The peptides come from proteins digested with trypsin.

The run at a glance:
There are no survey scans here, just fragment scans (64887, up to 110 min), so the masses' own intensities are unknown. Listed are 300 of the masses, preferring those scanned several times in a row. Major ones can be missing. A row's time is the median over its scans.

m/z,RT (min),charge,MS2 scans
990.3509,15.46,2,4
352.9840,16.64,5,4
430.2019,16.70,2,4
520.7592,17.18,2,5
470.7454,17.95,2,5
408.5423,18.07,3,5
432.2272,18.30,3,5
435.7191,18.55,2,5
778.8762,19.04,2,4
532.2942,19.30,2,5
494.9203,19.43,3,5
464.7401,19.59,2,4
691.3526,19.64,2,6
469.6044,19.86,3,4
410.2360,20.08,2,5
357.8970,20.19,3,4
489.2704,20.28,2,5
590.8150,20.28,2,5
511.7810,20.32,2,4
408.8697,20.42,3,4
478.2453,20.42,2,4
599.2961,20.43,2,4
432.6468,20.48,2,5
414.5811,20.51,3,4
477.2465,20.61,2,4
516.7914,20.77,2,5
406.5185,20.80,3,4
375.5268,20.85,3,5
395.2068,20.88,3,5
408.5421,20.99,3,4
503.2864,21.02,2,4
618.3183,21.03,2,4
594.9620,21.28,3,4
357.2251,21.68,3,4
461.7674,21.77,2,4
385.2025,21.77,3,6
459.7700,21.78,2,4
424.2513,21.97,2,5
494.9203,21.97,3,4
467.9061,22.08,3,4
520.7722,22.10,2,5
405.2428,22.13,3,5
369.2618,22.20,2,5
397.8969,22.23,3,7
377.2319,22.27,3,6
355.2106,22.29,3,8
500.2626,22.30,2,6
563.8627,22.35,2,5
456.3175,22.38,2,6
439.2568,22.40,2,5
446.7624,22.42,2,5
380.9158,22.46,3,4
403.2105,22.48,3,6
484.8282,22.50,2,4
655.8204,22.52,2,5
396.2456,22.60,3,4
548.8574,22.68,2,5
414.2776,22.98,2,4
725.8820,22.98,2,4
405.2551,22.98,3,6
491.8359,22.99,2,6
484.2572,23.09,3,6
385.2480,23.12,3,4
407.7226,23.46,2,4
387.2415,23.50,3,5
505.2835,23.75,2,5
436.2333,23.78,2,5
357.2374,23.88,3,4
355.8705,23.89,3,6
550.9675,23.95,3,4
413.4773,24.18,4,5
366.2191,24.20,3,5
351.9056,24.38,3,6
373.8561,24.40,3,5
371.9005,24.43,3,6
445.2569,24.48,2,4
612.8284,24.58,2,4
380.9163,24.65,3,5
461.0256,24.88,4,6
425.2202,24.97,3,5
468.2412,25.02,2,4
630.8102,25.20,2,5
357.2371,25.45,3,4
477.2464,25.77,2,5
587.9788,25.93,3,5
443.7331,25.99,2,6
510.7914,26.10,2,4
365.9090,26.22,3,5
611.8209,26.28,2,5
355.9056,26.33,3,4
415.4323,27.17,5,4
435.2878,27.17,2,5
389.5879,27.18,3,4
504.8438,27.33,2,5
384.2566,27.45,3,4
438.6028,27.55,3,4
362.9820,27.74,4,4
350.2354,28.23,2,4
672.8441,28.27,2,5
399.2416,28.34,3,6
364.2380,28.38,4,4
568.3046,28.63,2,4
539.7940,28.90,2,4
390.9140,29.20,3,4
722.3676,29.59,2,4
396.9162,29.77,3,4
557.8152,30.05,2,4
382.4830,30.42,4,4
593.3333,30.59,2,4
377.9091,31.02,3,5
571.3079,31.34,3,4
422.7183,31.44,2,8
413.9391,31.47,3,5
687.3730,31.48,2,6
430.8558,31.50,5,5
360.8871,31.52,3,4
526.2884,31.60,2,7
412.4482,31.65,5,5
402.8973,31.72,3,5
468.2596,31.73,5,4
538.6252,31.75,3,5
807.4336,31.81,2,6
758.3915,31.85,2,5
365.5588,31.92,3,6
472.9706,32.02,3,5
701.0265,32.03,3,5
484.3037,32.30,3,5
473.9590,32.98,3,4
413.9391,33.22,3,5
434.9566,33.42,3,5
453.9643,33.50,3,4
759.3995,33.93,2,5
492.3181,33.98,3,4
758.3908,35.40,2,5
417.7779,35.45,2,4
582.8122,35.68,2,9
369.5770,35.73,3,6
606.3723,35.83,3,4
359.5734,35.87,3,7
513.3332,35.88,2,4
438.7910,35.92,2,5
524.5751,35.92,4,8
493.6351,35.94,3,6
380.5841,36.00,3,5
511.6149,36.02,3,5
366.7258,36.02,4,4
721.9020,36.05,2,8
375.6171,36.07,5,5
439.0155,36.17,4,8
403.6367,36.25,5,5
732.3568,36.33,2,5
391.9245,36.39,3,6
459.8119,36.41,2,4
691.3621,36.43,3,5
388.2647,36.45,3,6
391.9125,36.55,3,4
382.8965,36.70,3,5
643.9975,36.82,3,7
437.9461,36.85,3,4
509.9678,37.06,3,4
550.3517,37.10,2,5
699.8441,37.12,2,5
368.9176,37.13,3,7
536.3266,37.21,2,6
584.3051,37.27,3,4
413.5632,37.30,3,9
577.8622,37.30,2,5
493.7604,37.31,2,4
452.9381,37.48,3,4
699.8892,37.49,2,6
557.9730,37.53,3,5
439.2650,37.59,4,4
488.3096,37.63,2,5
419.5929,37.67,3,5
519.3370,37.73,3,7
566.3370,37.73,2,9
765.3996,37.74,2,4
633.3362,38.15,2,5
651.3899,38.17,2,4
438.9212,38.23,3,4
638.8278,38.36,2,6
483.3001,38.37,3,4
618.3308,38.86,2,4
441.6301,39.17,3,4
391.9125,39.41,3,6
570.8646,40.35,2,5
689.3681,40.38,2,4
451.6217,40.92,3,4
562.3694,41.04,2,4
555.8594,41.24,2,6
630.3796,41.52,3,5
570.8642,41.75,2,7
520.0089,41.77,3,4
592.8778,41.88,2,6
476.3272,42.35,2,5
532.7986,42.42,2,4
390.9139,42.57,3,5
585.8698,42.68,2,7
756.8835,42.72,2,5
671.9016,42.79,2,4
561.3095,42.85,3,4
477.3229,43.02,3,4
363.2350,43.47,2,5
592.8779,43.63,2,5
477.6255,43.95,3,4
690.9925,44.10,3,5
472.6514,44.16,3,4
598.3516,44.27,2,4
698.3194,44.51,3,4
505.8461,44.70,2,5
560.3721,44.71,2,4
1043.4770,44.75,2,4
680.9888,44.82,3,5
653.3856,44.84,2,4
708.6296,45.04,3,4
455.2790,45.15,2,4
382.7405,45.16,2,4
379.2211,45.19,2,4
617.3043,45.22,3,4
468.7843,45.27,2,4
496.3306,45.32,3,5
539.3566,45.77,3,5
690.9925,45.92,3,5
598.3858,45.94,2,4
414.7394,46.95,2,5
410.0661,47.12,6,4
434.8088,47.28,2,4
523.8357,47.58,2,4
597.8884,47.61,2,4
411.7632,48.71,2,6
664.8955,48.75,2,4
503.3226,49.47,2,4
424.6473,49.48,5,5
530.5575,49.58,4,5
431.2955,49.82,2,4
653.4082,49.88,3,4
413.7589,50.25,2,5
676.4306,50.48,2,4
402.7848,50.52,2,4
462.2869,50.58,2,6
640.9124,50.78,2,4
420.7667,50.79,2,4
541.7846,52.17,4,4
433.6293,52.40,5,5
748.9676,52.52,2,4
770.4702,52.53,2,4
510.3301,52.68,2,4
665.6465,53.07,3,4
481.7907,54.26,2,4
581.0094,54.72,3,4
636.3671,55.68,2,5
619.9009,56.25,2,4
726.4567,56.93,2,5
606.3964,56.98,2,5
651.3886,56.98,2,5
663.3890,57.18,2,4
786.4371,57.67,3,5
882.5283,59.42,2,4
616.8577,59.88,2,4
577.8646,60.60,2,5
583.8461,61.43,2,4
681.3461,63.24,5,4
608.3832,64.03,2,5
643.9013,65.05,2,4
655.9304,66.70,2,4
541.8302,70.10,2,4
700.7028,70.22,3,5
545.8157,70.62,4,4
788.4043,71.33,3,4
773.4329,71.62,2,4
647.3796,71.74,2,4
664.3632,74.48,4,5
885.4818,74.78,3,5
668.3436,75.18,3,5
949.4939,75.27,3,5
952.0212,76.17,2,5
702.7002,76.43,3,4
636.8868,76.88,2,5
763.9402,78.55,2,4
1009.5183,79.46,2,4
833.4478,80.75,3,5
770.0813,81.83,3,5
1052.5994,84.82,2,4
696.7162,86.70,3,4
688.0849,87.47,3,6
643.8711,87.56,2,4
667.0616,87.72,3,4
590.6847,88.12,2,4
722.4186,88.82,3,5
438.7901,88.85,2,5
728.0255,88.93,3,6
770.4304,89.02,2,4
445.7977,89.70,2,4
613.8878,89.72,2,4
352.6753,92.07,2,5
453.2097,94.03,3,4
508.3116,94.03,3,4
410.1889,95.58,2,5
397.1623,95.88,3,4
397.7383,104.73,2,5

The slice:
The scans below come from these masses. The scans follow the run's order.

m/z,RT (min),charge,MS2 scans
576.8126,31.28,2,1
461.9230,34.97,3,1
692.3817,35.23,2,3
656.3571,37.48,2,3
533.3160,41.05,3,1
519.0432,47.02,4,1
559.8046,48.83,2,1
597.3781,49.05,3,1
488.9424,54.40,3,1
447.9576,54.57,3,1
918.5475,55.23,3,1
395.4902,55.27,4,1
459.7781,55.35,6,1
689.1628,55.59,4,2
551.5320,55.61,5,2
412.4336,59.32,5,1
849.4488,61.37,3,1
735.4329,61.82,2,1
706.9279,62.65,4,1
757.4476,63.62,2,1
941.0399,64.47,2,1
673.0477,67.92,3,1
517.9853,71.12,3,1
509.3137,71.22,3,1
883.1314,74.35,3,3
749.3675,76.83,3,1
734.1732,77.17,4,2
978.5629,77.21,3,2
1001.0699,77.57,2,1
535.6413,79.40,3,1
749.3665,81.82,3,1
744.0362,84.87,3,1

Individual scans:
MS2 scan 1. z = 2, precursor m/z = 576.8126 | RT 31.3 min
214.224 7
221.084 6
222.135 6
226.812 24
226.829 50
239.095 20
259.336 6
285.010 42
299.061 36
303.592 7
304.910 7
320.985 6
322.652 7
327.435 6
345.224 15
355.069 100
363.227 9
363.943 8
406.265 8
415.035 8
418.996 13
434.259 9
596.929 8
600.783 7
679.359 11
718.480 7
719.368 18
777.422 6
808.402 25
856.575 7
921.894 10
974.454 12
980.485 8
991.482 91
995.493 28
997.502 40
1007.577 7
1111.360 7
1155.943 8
Candidate: [+304.2071]-ESTGEIGR 0.35 or other 0.65
Identified fragments:
mz,ion
808.402,b5
719.368,y7
345.224,y3
679.359,b4
434.259,b1
406.265,a1

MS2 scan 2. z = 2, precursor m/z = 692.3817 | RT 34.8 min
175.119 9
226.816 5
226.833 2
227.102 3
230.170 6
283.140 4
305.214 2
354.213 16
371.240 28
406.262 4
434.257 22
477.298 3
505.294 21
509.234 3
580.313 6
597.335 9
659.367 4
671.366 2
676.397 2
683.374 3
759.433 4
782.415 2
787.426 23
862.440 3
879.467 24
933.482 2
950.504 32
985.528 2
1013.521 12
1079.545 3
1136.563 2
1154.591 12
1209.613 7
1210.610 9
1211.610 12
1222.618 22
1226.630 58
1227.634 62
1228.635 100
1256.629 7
Candidate: [+304.2071]-EAPGQPEPVR 0.99
Identified fragments:
mz,ion
950.504,y9
371.240,y3
879.467,y8
787.426,b5
434.257,b1
505.294,b2
354.213,y3-NH3
1013.521,b7
597.335,y5
175.119,y1
580.313,y5-NH3
659.367,b4
759.433,a5
406.262,a1
283.140,int PGQ
862.440,y8-NH3
477.298,a2
683.374,prec-H2O^2
509.234,int PGQPE
227.102,int PE
985.528,a7
305.214,whole tag
933.482,y9-NH3
782.415,y7

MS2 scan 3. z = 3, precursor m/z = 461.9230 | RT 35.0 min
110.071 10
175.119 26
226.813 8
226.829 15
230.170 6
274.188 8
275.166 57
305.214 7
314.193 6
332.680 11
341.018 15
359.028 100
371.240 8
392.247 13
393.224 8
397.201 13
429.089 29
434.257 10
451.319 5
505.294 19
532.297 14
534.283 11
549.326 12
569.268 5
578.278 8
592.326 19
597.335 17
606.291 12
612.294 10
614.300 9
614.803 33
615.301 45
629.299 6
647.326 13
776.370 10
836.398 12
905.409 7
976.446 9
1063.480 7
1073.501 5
Same neutral mass as scan 2, at another charge and at about the same time. Recurring here: that scan's b1, b2, y1, y3 and y5.
Candidate: [+304.2071]-EAPGQPEPVR 0.90
Identified fragments:
mz,ion
175.119,y1
505.294,b2
597.335,y5
434.257,b1
274.188,y2
371.240,y3
305.214,whole tag

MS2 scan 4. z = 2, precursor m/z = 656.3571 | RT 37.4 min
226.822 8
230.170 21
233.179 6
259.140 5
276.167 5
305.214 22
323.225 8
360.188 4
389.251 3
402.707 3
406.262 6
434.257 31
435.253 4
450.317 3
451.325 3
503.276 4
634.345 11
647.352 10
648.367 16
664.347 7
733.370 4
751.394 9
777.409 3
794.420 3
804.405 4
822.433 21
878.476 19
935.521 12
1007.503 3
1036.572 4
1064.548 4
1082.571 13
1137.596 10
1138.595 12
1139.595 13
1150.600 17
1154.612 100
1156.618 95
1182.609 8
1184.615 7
Candidate: [+304.2071]-ETESALTTR 0.99
Identified fragments:
mz,ion
434.257,b1
305.214,whole tag
648.367,y6
1139.595,b8 2nd isotope
1138.595,b8 isotope
647.352,prec-H2O^2
1137.596,b8
664.347,b3
406.262,a1
259.140,y2-NH3
276.167,y2
360.188,y3-NH3
733.370,b4-H2O
804.405,b5-H2O
777.409,y7

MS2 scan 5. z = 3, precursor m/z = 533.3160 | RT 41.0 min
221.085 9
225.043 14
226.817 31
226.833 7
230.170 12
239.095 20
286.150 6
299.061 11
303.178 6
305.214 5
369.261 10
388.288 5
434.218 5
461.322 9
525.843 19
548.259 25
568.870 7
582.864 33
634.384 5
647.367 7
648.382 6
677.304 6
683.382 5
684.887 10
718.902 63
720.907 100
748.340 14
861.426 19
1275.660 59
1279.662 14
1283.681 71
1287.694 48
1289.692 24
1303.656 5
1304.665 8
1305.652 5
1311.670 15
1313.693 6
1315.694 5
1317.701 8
Candidate: [+304.2071]-K[+304.2071]IAENMQR 0.99
Identified fragments:
mz,ion
582.864,b5^2
548.259,y4
525.843,b4^2
861.426,y7
748.340,y6
369.261,b1^2
461.322,b3^2
677.304,y5
648.382,b6^2
286.150,y2-NH3
303.178,y2
434.218,y3
305.214,whole tag

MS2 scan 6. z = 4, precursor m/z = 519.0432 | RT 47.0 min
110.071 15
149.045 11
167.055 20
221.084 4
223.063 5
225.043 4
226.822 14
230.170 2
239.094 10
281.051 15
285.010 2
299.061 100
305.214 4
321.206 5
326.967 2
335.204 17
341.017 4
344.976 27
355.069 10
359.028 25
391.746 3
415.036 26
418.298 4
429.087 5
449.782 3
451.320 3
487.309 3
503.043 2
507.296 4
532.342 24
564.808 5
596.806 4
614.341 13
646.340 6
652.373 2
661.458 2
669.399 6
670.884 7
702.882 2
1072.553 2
Candidate: [+304.2071]-LNHLVDDK[+304.2071]M[+15.9949]HAR 0.90
Identified fragments:
mz,ion
532.342,b2
335.204,b3^2
110.071,immonium H
614.341,y8-CH4SO^2
670.884,y9-CH4SO^2
669.399,b3
646.340,y8^2
564.808,y7-CH4SO^2
596.806,y7^2
418.298,b1
305.214,whole tag
391.746,b4^2
702.882,y9^2
652.373,b3-NH3
503.043,prec-CH4SO^4

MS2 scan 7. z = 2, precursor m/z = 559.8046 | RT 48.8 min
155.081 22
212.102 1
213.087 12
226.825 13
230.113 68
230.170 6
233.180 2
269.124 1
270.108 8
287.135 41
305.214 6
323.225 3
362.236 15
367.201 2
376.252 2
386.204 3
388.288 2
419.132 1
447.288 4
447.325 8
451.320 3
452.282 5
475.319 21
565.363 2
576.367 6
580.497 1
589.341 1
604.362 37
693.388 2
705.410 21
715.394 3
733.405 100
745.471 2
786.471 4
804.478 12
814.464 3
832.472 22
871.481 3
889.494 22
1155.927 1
Candidate: [+304.2071]-GIEEVGPN 0.99
Identified fragments:
mz,ion
733.405,b4
230.113,y2
287.135,y3
604.362,b3
832.472,b5
889.494,b6
155.081,int GP
475.319,b2
705.410,a4
362.236,b1
804.478,a5
213.087,y2-NH3
270.108,y3-NH3
447.325,a2
305.214,whole tag
576.367,a3
814.464,b5-H2O
386.204,y4
715.394,b4-H2O
871.481,b6-H2O
269.124,y3-H2O
212.102,y2-H2O

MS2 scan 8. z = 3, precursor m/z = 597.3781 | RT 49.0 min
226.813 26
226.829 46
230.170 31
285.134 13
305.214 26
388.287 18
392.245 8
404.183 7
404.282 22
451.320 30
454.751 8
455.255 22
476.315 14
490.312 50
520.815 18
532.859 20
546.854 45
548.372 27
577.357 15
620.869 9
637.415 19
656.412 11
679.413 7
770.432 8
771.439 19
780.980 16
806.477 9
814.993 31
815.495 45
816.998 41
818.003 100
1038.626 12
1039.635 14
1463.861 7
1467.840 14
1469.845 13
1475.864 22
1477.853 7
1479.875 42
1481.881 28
Candidate: [+304.2071]-SSK[+304.2071]EISVK[+304.2071] 0.90
Identified fragments:
mz,ion
451.320,y1
305.214,whole tag
637.415,y3
520.815,b4^2
577.357,b5^2
620.869,b6^2
392.245,b1

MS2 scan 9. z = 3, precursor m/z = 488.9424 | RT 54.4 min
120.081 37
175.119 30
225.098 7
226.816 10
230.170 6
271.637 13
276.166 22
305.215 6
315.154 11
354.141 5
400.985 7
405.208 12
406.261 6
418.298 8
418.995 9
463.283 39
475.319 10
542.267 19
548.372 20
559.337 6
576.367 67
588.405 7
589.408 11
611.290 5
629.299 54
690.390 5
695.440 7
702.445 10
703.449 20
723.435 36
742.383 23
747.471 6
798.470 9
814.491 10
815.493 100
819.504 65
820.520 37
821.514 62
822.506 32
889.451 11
Candidate: [+304.2071]-TGLFLSHETR 0.99
Identified fragments:
mz,ion
576.367,b3
629.299,y5
463.283,b2
120.081,immonium F
723.435,b4
175.119,y1
742.383,y6
276.166,y2
548.372,a3
542.267,y4
271.637,y4^2
405.208,y3
315.154,y5^2
889.451,y7
225.098,int SH
695.440,a4
406.261,b1
305.215,whole tag
354.141,int SHE
611.290,y5-H2O

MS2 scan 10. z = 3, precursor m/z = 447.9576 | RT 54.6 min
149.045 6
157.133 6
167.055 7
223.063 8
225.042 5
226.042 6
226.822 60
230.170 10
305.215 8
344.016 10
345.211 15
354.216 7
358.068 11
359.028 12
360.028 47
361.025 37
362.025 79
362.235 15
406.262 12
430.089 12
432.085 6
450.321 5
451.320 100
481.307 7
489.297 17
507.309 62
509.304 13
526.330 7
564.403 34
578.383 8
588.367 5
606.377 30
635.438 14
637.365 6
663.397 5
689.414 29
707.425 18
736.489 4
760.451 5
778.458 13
Candidate: [+304.2071]-TTVTALK[+304.2071] 0.99
Identified fragments:
mz,ion
451.320,y1
507.309,b2
564.403,y2
606.377,b3
689.414,b4-H2O
707.425,b4
489.297,b2-H2O
635.438,y3
778.458,b5
406.262,b1
305.215,whole tag
578.383,a3
588.367,b3-H2O
760.451,b5-H2O
736.489,y4

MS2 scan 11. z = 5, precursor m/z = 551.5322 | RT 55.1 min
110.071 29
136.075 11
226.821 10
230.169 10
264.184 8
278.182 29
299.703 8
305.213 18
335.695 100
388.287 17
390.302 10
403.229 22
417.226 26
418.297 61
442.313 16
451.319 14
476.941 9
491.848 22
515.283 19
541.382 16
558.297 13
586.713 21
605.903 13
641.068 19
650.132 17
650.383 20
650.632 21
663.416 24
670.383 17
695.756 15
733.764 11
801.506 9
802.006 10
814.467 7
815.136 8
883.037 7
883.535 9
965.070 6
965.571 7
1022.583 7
Candidate: [+304.2071]-LHDYYK[+304.2071]DEVVK[+304.2071]K[+304.2071] 0.99
Identified fragments:
mz,ion
335.695,b3^2
418.297,b1
278.182,b2^2
110.071,immonium H
417.226,b4^2
663.416,y6^2
491.848,y3^2
586.713,y7^3
641.068,y8^3
515.283,b7^3
305.213,whole tag
670.383,b3
541.382,y4^2
442.313,y2^2
451.319,y1
558.297,b8^3
605.903,y5^2
136.075,immonium Y
733.764,y10^3
390.302,a1
476.941,b6^3

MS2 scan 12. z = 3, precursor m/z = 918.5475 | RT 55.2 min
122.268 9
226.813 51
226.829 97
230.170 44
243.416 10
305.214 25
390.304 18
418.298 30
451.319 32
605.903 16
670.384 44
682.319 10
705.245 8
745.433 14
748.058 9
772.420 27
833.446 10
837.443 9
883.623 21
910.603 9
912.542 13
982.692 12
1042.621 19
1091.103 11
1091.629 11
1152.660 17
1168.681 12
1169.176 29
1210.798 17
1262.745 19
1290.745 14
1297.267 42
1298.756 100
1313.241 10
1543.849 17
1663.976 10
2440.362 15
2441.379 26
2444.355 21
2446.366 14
The same neutral mass as scan 11, in a different charge state and at about the same time. Recurring here: scan 11's b1, b3, y1 and y5^2.
Candidate: [+304.2071]-LHDYYK[+304.2071]DEVVK[+304.2071]K[+304.2071] 0.99
Identified fragments:
mz,ion
670.384,b3
451.319,y1
418.298,b1
1169.176,y11^2 isotope
772.420,b7^2
305.214,whole tag
883.623,y2
1042.621,y9^2
390.304,a1
1210.798,y5
1543.849,b7
605.903,y5^2
912.542,prec-H2O^3
1168.681,y11^2
982.692,y3
1091.629,y10-NH3^2
833.446,b4

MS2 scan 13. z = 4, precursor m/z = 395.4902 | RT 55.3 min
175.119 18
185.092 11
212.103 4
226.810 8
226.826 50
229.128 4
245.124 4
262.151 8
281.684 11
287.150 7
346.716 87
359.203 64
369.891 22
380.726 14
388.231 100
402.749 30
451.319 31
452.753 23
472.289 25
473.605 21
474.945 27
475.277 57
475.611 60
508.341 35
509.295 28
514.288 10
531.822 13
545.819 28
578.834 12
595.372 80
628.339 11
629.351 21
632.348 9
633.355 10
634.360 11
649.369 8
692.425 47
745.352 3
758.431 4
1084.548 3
Candidate: [+304.2071]-TRLEFRIPSR 0.99
Identified fragments:
mz,ion
388.231,y6^2
359.203,y3
402.749,b4^2
509.295,y8^2
545.819,b6-NH3^2
472.289,y4
452.753,y7^2
369.891,b6^3
175.119,y1
578.834,y9-NH3^2
281.684,b2^2
262.151,y2
245.124,y2-NH3
758.431,y6-NH3

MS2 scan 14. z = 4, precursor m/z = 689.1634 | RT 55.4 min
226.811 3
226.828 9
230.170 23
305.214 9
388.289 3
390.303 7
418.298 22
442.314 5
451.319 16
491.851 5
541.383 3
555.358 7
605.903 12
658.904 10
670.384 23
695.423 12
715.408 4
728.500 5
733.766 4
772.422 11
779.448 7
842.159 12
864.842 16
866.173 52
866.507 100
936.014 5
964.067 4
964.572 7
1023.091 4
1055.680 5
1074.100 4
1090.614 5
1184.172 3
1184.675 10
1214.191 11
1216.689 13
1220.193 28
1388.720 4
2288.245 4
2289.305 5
The same neutral mass as scan 11, at another charge and at about the same time. Recurring here: that scan's b1, b3, y1, y2^2, y3^2, y4^2, y5^2 and y10^3.
Candidate: [+304.2071]-LHDYYK[+304.2071]DEVVK[+304.2071]K[+304.2071] 0.99
Identified fragments:
mz,ion
670.384,b3
418.298,b1
451.319,y1
695.423,y9^3
605.903,y5^2
772.422,b7^2
305.214,whole tag
779.448,y11^3
555.358,b2
390.303,a1
442.314,y2^2
491.851,y3^2
936.014,b10^2
733.766,y10^3
541.383,y4^2

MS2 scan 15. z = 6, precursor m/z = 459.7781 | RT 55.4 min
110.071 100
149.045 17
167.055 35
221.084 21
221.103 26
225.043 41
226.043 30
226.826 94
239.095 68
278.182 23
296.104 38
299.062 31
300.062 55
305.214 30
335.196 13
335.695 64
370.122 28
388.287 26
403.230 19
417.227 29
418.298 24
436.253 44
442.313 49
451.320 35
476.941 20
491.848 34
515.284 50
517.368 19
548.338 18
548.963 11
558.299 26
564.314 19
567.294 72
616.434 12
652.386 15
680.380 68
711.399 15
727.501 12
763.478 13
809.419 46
The same neutral mass as scan 11, at another charge and at about the same time. The peaks in common include scan 11's b3^2, b4^2, b6^3, b7^3, b8^3, y1, y2^2 and y3^2.
Candidate: [+304.2071]-LHDYYK[+304.2071]DEVVK[+304.2071]K[+304.2071] 0.99
Identified fragments:
mz,ion
110.071,immonium H
335.695,b3^2
515.284,b7^3
442.313,y2^2
451.320,y1
491.848,y3^2
305.214,whole tag
417.227,b4^2
558.299,b8^3
418.298,b1
278.182,b2^2
476.941,b6^3
711.399,int YK[+304.2071]D

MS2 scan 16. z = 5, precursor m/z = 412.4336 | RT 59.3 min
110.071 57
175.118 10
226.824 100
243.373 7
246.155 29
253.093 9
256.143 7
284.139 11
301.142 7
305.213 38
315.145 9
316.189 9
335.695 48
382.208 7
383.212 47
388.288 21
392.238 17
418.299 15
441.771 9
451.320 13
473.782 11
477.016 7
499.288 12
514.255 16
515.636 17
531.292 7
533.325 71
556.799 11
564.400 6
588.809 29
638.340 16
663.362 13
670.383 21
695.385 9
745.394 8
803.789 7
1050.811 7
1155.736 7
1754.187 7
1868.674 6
Candidate: [+304.2071]-LN[+0.9840]HLVDDK[+304.2071]MHAR 0.99
Identified fragments:
mz,ion
533.325,b2
110.071,immonium H
335.695,b3^2
383.212,y3
305.213,whole tag
246.155,y2
588.809,y7^2
670.383,b3
392.238,b4^2
515.636,b8^3
514.255,y4
638.340,y8^2
418.299,b1
663.362,int DDK[+304.2071]
499.288,b6^2
556.799,b7^2
473.782,y5^2
175.118,y1
253.093,int N[+0.9840]H
441.771,b5^2
316.189,y5^3
531.292,y6^2

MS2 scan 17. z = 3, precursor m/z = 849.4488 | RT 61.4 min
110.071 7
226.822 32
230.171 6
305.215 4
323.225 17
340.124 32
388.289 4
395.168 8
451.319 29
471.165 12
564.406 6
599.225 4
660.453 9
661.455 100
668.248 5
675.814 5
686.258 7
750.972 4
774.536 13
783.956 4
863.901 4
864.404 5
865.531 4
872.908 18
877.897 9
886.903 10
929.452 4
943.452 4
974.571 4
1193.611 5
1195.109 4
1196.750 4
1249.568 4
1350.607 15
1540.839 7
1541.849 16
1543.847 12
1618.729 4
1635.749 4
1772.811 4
Candidate: [+304.2071]-QGGGGMQ[-17.0265]SMQTPTSHLPIK[+304.2071] 0.10 or [+304.2071]-QGGGGMQSMQ[-17.0265]TPTSHLPIK[+304.2071] 0.10 or [+304.2071]-Q[-17.0265]GGGGMQSMQTPTSHLPIK[+304.2071] 0.10 or other 0.70
Identified fragments (top candidate):
mz,ion
661.455,y3
451.319,y1
1350.607,b11
774.536,y4
886.903,b15^2
877.897,b15-H2O^2
110.071,immonium H
564.406,y2
943.452,b16^2
305.215,whole tag
1249.568,b10
1635.749,b14
1772.811,b15
1618.729,b14-NH3
1196.750,y8

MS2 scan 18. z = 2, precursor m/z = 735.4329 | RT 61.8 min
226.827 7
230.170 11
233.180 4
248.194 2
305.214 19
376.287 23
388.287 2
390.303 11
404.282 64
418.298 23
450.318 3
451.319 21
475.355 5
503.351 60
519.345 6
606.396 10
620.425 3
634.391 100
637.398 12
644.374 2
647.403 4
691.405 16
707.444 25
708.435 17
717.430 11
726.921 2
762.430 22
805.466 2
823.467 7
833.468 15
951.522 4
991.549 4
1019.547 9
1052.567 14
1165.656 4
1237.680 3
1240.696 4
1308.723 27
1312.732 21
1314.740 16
Candidate: [+304.2071]-ITQDAWK[+304.2071] 0.99
Identified fragments:
mz,ion
418.298,b1
762.430,b4
451.319,y1
305.214,whole tag
708.435,y3
691.405,y3-NH3
833.468,b5
1052.567,y6
637.398,y2
390.303,a1
1019.547,b6
823.467,y4
519.345,b2
951.522,y5
647.403,b3
991.549,a6
726.921,prec-NH3^2

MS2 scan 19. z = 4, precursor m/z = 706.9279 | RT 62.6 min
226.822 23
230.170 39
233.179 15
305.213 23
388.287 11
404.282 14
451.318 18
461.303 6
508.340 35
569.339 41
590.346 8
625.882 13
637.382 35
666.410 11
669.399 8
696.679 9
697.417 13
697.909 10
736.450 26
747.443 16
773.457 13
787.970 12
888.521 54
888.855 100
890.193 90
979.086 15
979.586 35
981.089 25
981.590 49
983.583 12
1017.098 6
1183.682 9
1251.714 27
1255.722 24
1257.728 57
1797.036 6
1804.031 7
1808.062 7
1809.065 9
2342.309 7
Candidate: [+304.2071]-GVEK[+304.2071]DISGVYK[+304.2071]VEGK[+304.2071] 0.98
Identified fragments:
mz,ion
569.339,b5^2
637.382,y3
508.340,y2
736.450,y4
305.213,whole tag
451.318,y1
747.443,b9^2
625.882,b6^2
787.970,y9^2
666.410,y6^2
697.909,b8^2
669.399,b7^2
590.346,b3
461.303,b2

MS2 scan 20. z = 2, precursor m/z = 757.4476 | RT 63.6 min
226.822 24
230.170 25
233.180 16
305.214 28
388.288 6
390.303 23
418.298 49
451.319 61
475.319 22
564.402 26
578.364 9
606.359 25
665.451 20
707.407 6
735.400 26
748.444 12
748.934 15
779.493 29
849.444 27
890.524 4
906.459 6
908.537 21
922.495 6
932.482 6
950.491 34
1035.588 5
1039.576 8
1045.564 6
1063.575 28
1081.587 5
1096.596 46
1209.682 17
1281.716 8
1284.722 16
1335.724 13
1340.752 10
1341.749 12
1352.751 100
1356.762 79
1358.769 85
Candidate: [+304.2071]-LGMENTLK[+304.2071] 0.99
Identified fragments:
mz,ion
451.319,y1
418.298,b1
1096.596,y7
950.491,b6
779.493,y4
305.214,whole tag
1063.575,b7
849.444,b5
735.400,b4
564.402,y2
606.359,b3
390.303,a1
475.319,b2
908.537,y5
665.451,y3
748.934,prec-NH3^2
748.444,prec-H2O^2
578.364,a3
1039.576,y6
707.407,a4
1045.564,b7-H2O
922.495,a6
932.482,b6-H2O
1035.588,a7
890.524,y5-H2O

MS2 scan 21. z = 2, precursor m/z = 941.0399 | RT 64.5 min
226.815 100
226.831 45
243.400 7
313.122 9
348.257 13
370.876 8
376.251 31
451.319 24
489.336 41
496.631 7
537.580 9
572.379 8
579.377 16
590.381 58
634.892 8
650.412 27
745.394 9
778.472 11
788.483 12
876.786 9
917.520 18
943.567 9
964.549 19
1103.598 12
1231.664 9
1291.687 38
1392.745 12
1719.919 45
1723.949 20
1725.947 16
Candidate: [+304.2071]-ALTPTEWQAQK[+304.2071] 0.99
Identified fragments:
mz,ion
590.381,b3
489.336,b2
1291.687,y8
376.251,b1
650.412,y3
451.319,y1
964.549,y5
917.520,b6
579.377,y2
348.257,a1
1392.745,y9
788.483,b5
1103.598,b7
778.472,y4
1231.664,b8
572.379,b3-H2O

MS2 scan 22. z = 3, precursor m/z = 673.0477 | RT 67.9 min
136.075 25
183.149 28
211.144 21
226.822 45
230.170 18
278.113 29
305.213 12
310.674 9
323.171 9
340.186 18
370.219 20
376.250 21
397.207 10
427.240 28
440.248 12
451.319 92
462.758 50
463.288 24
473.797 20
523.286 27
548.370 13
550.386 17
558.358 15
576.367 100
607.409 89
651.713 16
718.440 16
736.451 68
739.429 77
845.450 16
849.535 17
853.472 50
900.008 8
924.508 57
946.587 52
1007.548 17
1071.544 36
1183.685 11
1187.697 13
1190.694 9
Candidate: [+304.2071]-ASIYNAM[+15.9949]PLEGVK[+304.2071] 0.99
Identified fragments:
mz,ion
576.367,b3
451.319,y1
607.409,y3
739.429,b4
736.451,y4
924.508,b6
946.587,y6
853.472,b5
1071.544,b7
278.113,int YN
183.149,int PL-CO
136.075,immonium Y
463.288,b2
376.250,b1
211.144,int PL
473.797,y6^2
340.186,int PLE
1007.548,b7-CH4SO
550.386,y2
849.535,y5
718.440,y4-H2O
651.713,prec-CH4SO^3
558.358,b3-H2O
548.370,a3
305.213,whole tag
397.207,int PLEG

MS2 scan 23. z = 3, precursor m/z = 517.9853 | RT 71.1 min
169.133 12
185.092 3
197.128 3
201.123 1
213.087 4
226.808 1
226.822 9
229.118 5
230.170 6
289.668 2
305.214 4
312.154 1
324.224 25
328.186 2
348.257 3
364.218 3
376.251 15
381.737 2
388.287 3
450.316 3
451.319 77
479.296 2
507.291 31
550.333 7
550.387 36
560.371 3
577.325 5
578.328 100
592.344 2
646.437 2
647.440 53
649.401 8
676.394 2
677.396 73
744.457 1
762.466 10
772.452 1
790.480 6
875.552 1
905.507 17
Candidate: [+304.2071]-AMAVIDPVK[+304.2071] 0.99
Identified fragments:
mz,ion
578.328,b3
451.319,y1
677.396,b4
647.440,y3
550.387,y2
507.291,b2
324.224,y3^2
905.507,b6
376.251,b1
169.133,int PV-CO
762.466,y4
649.401,a4
550.333,a3
790.480,b5
229.118,int ID
305.214,whole tag
213.087,int DP
197.128,int PV
185.092,int DP-CO
348.257,a1
328.186,int VID
479.296,a2
381.737,y4^2
312.154,int DPV
744.457,y4-H2O
201.123,int ID-CO
875.552,y5

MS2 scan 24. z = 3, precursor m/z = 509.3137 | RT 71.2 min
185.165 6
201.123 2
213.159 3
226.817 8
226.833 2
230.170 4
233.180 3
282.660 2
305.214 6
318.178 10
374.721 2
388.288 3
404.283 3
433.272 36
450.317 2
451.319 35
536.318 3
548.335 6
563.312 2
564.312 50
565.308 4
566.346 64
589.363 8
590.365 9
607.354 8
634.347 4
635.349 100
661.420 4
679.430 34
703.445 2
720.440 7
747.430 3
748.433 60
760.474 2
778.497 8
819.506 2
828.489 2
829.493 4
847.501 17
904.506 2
Candidate: [+304.2071]-QMAIVLDK[+304.2071] 0.99
Identified fragments:
mz,ion
635.349,b3
566.346,y2
748.433,b4
564.312,b2
433.272,b1
451.319,y1
679.430,y3
847.501,b5
607.354,a3
778.497,y4
720.440,a4
548.335,y2-H2O
305.214,whole tag
185.165,int IV-CO
661.420,y3-H2O
829.493,b5-H2O
536.318,a2
213.159,int IV
819.506,a5

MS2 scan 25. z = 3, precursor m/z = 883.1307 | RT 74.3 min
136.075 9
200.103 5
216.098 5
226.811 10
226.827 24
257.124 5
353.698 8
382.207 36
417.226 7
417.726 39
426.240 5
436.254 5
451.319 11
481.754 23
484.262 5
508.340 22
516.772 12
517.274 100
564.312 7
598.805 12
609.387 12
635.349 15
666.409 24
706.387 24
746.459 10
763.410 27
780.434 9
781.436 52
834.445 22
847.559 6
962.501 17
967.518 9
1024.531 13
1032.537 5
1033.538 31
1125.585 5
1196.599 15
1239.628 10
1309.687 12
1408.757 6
Candidate: [+304.2071]-MQAAGAQAYLVNTGWN[+0.9840]GTGK[+304.2071] 0.99
Identified fragments:
mz,ion
781.436,y5
1033.538,b8
763.410,b5
706.387,b4
666.409,y4
508.340,y2
834.445,b6
962.501,b7
1196.599,b9
635.349,b3
1024.531,y7
609.387,y3
1309.687,b10
451.319,y1
1239.628,y9
967.518,y6
136.075,immonium Y
564.312,b2
1408.757,b11
1125.585,y8
484.262,y6^2
257.124,int GAQ
200.103,int QA
436.254,b1
216.098,int NT

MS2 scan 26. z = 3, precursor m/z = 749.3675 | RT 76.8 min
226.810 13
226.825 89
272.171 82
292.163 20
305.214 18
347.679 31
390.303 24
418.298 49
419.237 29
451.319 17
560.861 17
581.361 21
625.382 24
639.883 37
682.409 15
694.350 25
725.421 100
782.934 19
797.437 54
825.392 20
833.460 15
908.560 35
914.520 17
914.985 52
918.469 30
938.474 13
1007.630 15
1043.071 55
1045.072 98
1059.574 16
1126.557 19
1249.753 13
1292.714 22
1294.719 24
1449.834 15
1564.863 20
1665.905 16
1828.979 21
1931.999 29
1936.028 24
Candidate: [+304.2071]-NM[+15.9949]QMIFQDPYASLDPR 0.90
Identified fragments:
mz,ion
272.171,y2
918.469,y8
694.350,b3
825.392,b4
305.214,whole tag
938.474,b5

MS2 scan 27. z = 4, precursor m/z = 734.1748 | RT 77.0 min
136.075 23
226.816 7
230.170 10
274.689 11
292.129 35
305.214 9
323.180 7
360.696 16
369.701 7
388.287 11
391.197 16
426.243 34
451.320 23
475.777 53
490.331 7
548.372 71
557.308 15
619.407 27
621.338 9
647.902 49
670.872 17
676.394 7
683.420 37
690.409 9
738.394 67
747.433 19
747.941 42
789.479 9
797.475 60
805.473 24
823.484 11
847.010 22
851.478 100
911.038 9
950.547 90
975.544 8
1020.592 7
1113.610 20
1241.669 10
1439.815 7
Candidate: [+304.2071]-TSSTGLVYQVVEAGK[+304.2071]GEAPK[+304.2071] 0.99
Identified fragments:
mz,ion
851.478,b6
950.547,b7
548.372,y2
738.394,b5
797.475,y10^2
647.902,y7^2
747.941,y9^2
683.420,y8^2
292.129,int YQ
619.407,y3
805.473,y5
451.320,y1
136.075,immonium Y
847.010,y11^2
1113.610,b8
391.197,int VYQ
274.689,y2^2
823.484,a6
1241.669,b9
690.409,int EAGK[+304.2071]
911.038,y12^2
305.214,whole tag
490.331,int GK[+304.2071]
676.394,int GK[+304.2071]GE
1439.815,b11

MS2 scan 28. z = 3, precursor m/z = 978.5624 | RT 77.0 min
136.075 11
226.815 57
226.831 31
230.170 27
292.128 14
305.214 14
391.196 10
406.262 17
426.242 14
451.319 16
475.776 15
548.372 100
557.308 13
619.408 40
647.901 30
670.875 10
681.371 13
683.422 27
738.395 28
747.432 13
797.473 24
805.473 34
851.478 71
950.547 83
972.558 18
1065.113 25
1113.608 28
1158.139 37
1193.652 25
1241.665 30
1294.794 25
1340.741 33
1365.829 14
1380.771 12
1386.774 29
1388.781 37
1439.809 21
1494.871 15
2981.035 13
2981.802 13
Same neutral mass as scan 27, in a different charge state and at about the same time. The peaks in common include that scan's b11, y1, y2, y3, y5, y7^2, y8^2 and y10^2.
Candidate: [+304.2071]-TSSTGLVYQVVEAGK[+304.2071]GEAPK[+304.2071] 0.99
Identified fragments:
mz,ion
548.372,y2
950.547,b7
851.478,b6
619.408,y3
1158.139,b17^2
805.473,y5
1340.741,b10
1241.665,b9
647.901,y7^2
738.395,b5
1113.608,b8
683.422,y8^2
1193.652,b18^2
1294.794,y7
1065.113,b15^2
797.473,y10^2
1439.809,b11
972.558,prec-H2O^3
406.262,b1
451.319,y1
1494.871,y9
1365.829,y8
292.128,int YQ
305.214,whole tag
681.371,b4
136.075,immonium Y
391.196,int VYQ

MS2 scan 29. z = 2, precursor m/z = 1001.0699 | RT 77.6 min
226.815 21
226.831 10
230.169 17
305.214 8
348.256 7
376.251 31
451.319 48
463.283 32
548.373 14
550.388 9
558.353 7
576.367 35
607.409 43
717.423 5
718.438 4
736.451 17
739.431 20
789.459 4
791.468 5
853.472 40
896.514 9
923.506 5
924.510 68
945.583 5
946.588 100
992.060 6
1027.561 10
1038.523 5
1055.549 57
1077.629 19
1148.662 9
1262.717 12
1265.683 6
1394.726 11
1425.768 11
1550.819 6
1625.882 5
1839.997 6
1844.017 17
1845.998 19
Against scan 22, this peptide measures about 16.00 Da lighter. Shared peaks include scan 22's b4, b5, b6, y1, y2, y3, y4 and y6. Shifted by that mass: scan 22's b7 to 1055.549.
Candidate: [+304.2071]-ASIYNAMPLEGVK[+304.2071] 0.99
Identified fragments:
mz,ion
946.588,y6
924.510,b6
1055.549,b7
451.319,y1
607.409,y3
853.472,b5
576.367,b3
463.283,b2
376.251,b1
739.431,b4
1077.629,y7
736.451,y4
548.373,a3
1262.717,y9
1394.726,b10
1425.768,y10
1027.561,a7
550.388,y2
1148.662,y8
896.514,a6
305.214,whole tag
558.353,b3-H2O
348.256,a1
992.060,prec-H2O^2
1550.819,b12
1265.683,b9
1625.882,y12
1038.523,b7-NH3
718.438,y4-H2O

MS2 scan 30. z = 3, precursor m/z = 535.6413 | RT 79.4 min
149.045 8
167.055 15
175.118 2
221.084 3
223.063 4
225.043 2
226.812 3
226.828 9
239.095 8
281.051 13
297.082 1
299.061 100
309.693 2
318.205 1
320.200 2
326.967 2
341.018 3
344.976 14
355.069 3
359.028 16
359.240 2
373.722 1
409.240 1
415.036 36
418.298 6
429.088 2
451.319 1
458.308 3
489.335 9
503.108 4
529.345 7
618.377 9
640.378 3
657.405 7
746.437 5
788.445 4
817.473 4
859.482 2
Candidate: [+304.2071]-LAEQAMQAVIAR 0.99
Identified fragments:
mz,ion
618.377,b3
489.335,b2
529.345,y5
657.405,y6
418.298,b1
746.437,b4
788.445,y7
817.473,b5
458.308,y4
640.378,y6-NH3
859.482,y8
359.240,y3
175.118,y1

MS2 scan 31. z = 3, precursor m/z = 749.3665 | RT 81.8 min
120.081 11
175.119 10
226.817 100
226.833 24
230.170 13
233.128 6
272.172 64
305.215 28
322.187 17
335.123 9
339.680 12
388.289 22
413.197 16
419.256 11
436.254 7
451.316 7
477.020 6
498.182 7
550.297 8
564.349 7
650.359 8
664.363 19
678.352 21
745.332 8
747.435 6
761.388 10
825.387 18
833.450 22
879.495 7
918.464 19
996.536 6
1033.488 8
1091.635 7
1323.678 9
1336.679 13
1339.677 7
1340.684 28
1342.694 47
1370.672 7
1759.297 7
The same precursor as scan 26, but 5 min later. A modification may sit on another residue here, which would move the fragments between the two sites. The peaks in common include scan 26's b4, y2 and y8.
Candidate: [+304.2071]-NMQM[+15.9949]IFQDPYASLDPR 0.99
Identified fragments:
mz,ion
272.172,y2
305.215,whole tag
678.352,b3
918.464,y8
825.387,b4
120.081,immonium F
419.256,b1
175.119,y1
761.388,b4-CH4SO
650.359,a3
1033.488,y9
550.297,b2

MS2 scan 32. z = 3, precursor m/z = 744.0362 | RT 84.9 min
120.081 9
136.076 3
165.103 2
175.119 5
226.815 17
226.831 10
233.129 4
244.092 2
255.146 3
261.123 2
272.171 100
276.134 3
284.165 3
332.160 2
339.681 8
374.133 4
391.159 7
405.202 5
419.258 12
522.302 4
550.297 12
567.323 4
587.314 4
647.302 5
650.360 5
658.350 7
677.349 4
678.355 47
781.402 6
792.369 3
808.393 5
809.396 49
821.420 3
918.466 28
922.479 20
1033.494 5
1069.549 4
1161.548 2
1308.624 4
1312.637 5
Against scan 31, this peptide measures about 15.99 Da lighter. Recurring here: that scan's b1, b2, b3, y1, y2, y8 and y9. Moved by the same mass: that scan's b4 to 809.396.
Candidate: [+304.2071]-NMQMIFQDPYASLDPR 0.99
Identified fragments:
mz,ion
272.171,y2
809.396,b4
678.355,b3
918.466,y8
922.479,b5
419.258,b1
550.297,b2
120.081,immonium F
658.350,y6
391.159,int FQD
781.402,a4
175.119,y1
1033.494,y9
1312.637,b8
650.360,a3
647.302,int PYASLD
522.302,a2
1069.549,b6
1308.624,y11
587.314,y5
233.129,int PY-CO
276.134,int FQ
792.369,b4-NH3
255.146,y2-NH3
821.420,y7
136.076,immonium Y
1161.548,y10
244.092,int QD
261.123,int PY
332.160,int PYA

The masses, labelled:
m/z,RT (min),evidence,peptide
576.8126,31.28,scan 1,[+304.2071]-ESTGEIGR (only a guess)
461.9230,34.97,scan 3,[+304.2071]-EAPGQPEPVR
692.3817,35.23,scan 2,[+304.2071]-EAPGQPEPVR
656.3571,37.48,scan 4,[+304.2071]-ETESALTTR
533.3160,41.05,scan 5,[+304.2071]-K[+304.2071]IAENMQR
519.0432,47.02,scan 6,[+304.2071]-LNHLVDDK[+304.2071]M[+15.9949]HAR
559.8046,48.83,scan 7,[+304.2071]-GIEEVGPN
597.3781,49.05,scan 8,[+304.2071]-SSK[+304.2071]EISVK[+304.2071]
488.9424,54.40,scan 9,[+304.2071]-TGLFLSHETR
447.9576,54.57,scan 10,[+304.2071]-TTVTALK[+304.2071]
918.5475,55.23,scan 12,[+304.2071]-LHDYYK[+304.2071]DEVVK[+304.2071]K[+304.2071]
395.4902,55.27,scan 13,[+304.2071]-TRLEFRIPSR
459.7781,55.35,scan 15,[+304.2071]-LHDYYK[+304.2071]DEVVK[+304.2071]K[+304.2071]
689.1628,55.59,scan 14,[+304.2071]-LHDYYK[+304.2071]DEVVK[+304.2071]K[+304.2071]
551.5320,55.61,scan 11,[+304.2071]-LHDYYK[+304.2071]DEVVK[+304.2071]K[+304.2071]
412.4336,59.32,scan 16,[+304.2071]-LN[+0.9840]HLVDDK[+304.2071]MHAR
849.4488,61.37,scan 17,[+304.2071]-QGGGGMQ[-17.0265]SMQTPTSHLPIK[+304.2071] (only a guess)
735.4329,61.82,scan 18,[+304.2071]-ITQDAWK[+304.2071]
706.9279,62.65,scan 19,[+304.2071]-GVEK[+304.2071]DISGVYK[+304.2071]VEGK[+304.2071]
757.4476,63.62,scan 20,[+304.2071]-LGMENTLK[+304.2071]
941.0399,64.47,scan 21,[+304.2071]-ALTPTEWQAQK[+304.2071]
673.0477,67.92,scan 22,[+304.2071]-ASIYNAM[+15.9949]PLEGVK[+304.2071]
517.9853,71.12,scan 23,[+304.2071]-AMAVIDPVK[+304.2071]
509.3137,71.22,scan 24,[+304.2071]-QMAIVLDK[+304.2071]
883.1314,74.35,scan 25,[+304.2071]-MQAAGAQAYLVNTGWN[+0.9840]GTGK[+304.2071]
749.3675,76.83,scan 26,[+304.2071]-NM[+15.9949]QMIFQDPYASLDPR
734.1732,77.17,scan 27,[+304.2071]-TSSTGLVYQVVEAGK[+304.2071]GEAPK[+304.2071]
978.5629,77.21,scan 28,[+304.2071]-TSSTGLVYQVVEAGK[+304.2071]GEAPK[+304.2071]
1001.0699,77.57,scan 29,[+304.2071]-ASIYNAMPLEGVK[+304.2071]
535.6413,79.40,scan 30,[+304.2071]-LAEQAMQAVIAR
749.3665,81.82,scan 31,[+304.2071]-NMQM[+15.9949]IFQDPYASLDPR
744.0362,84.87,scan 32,[+304.2071]-NMQMIFQDPYASLDPR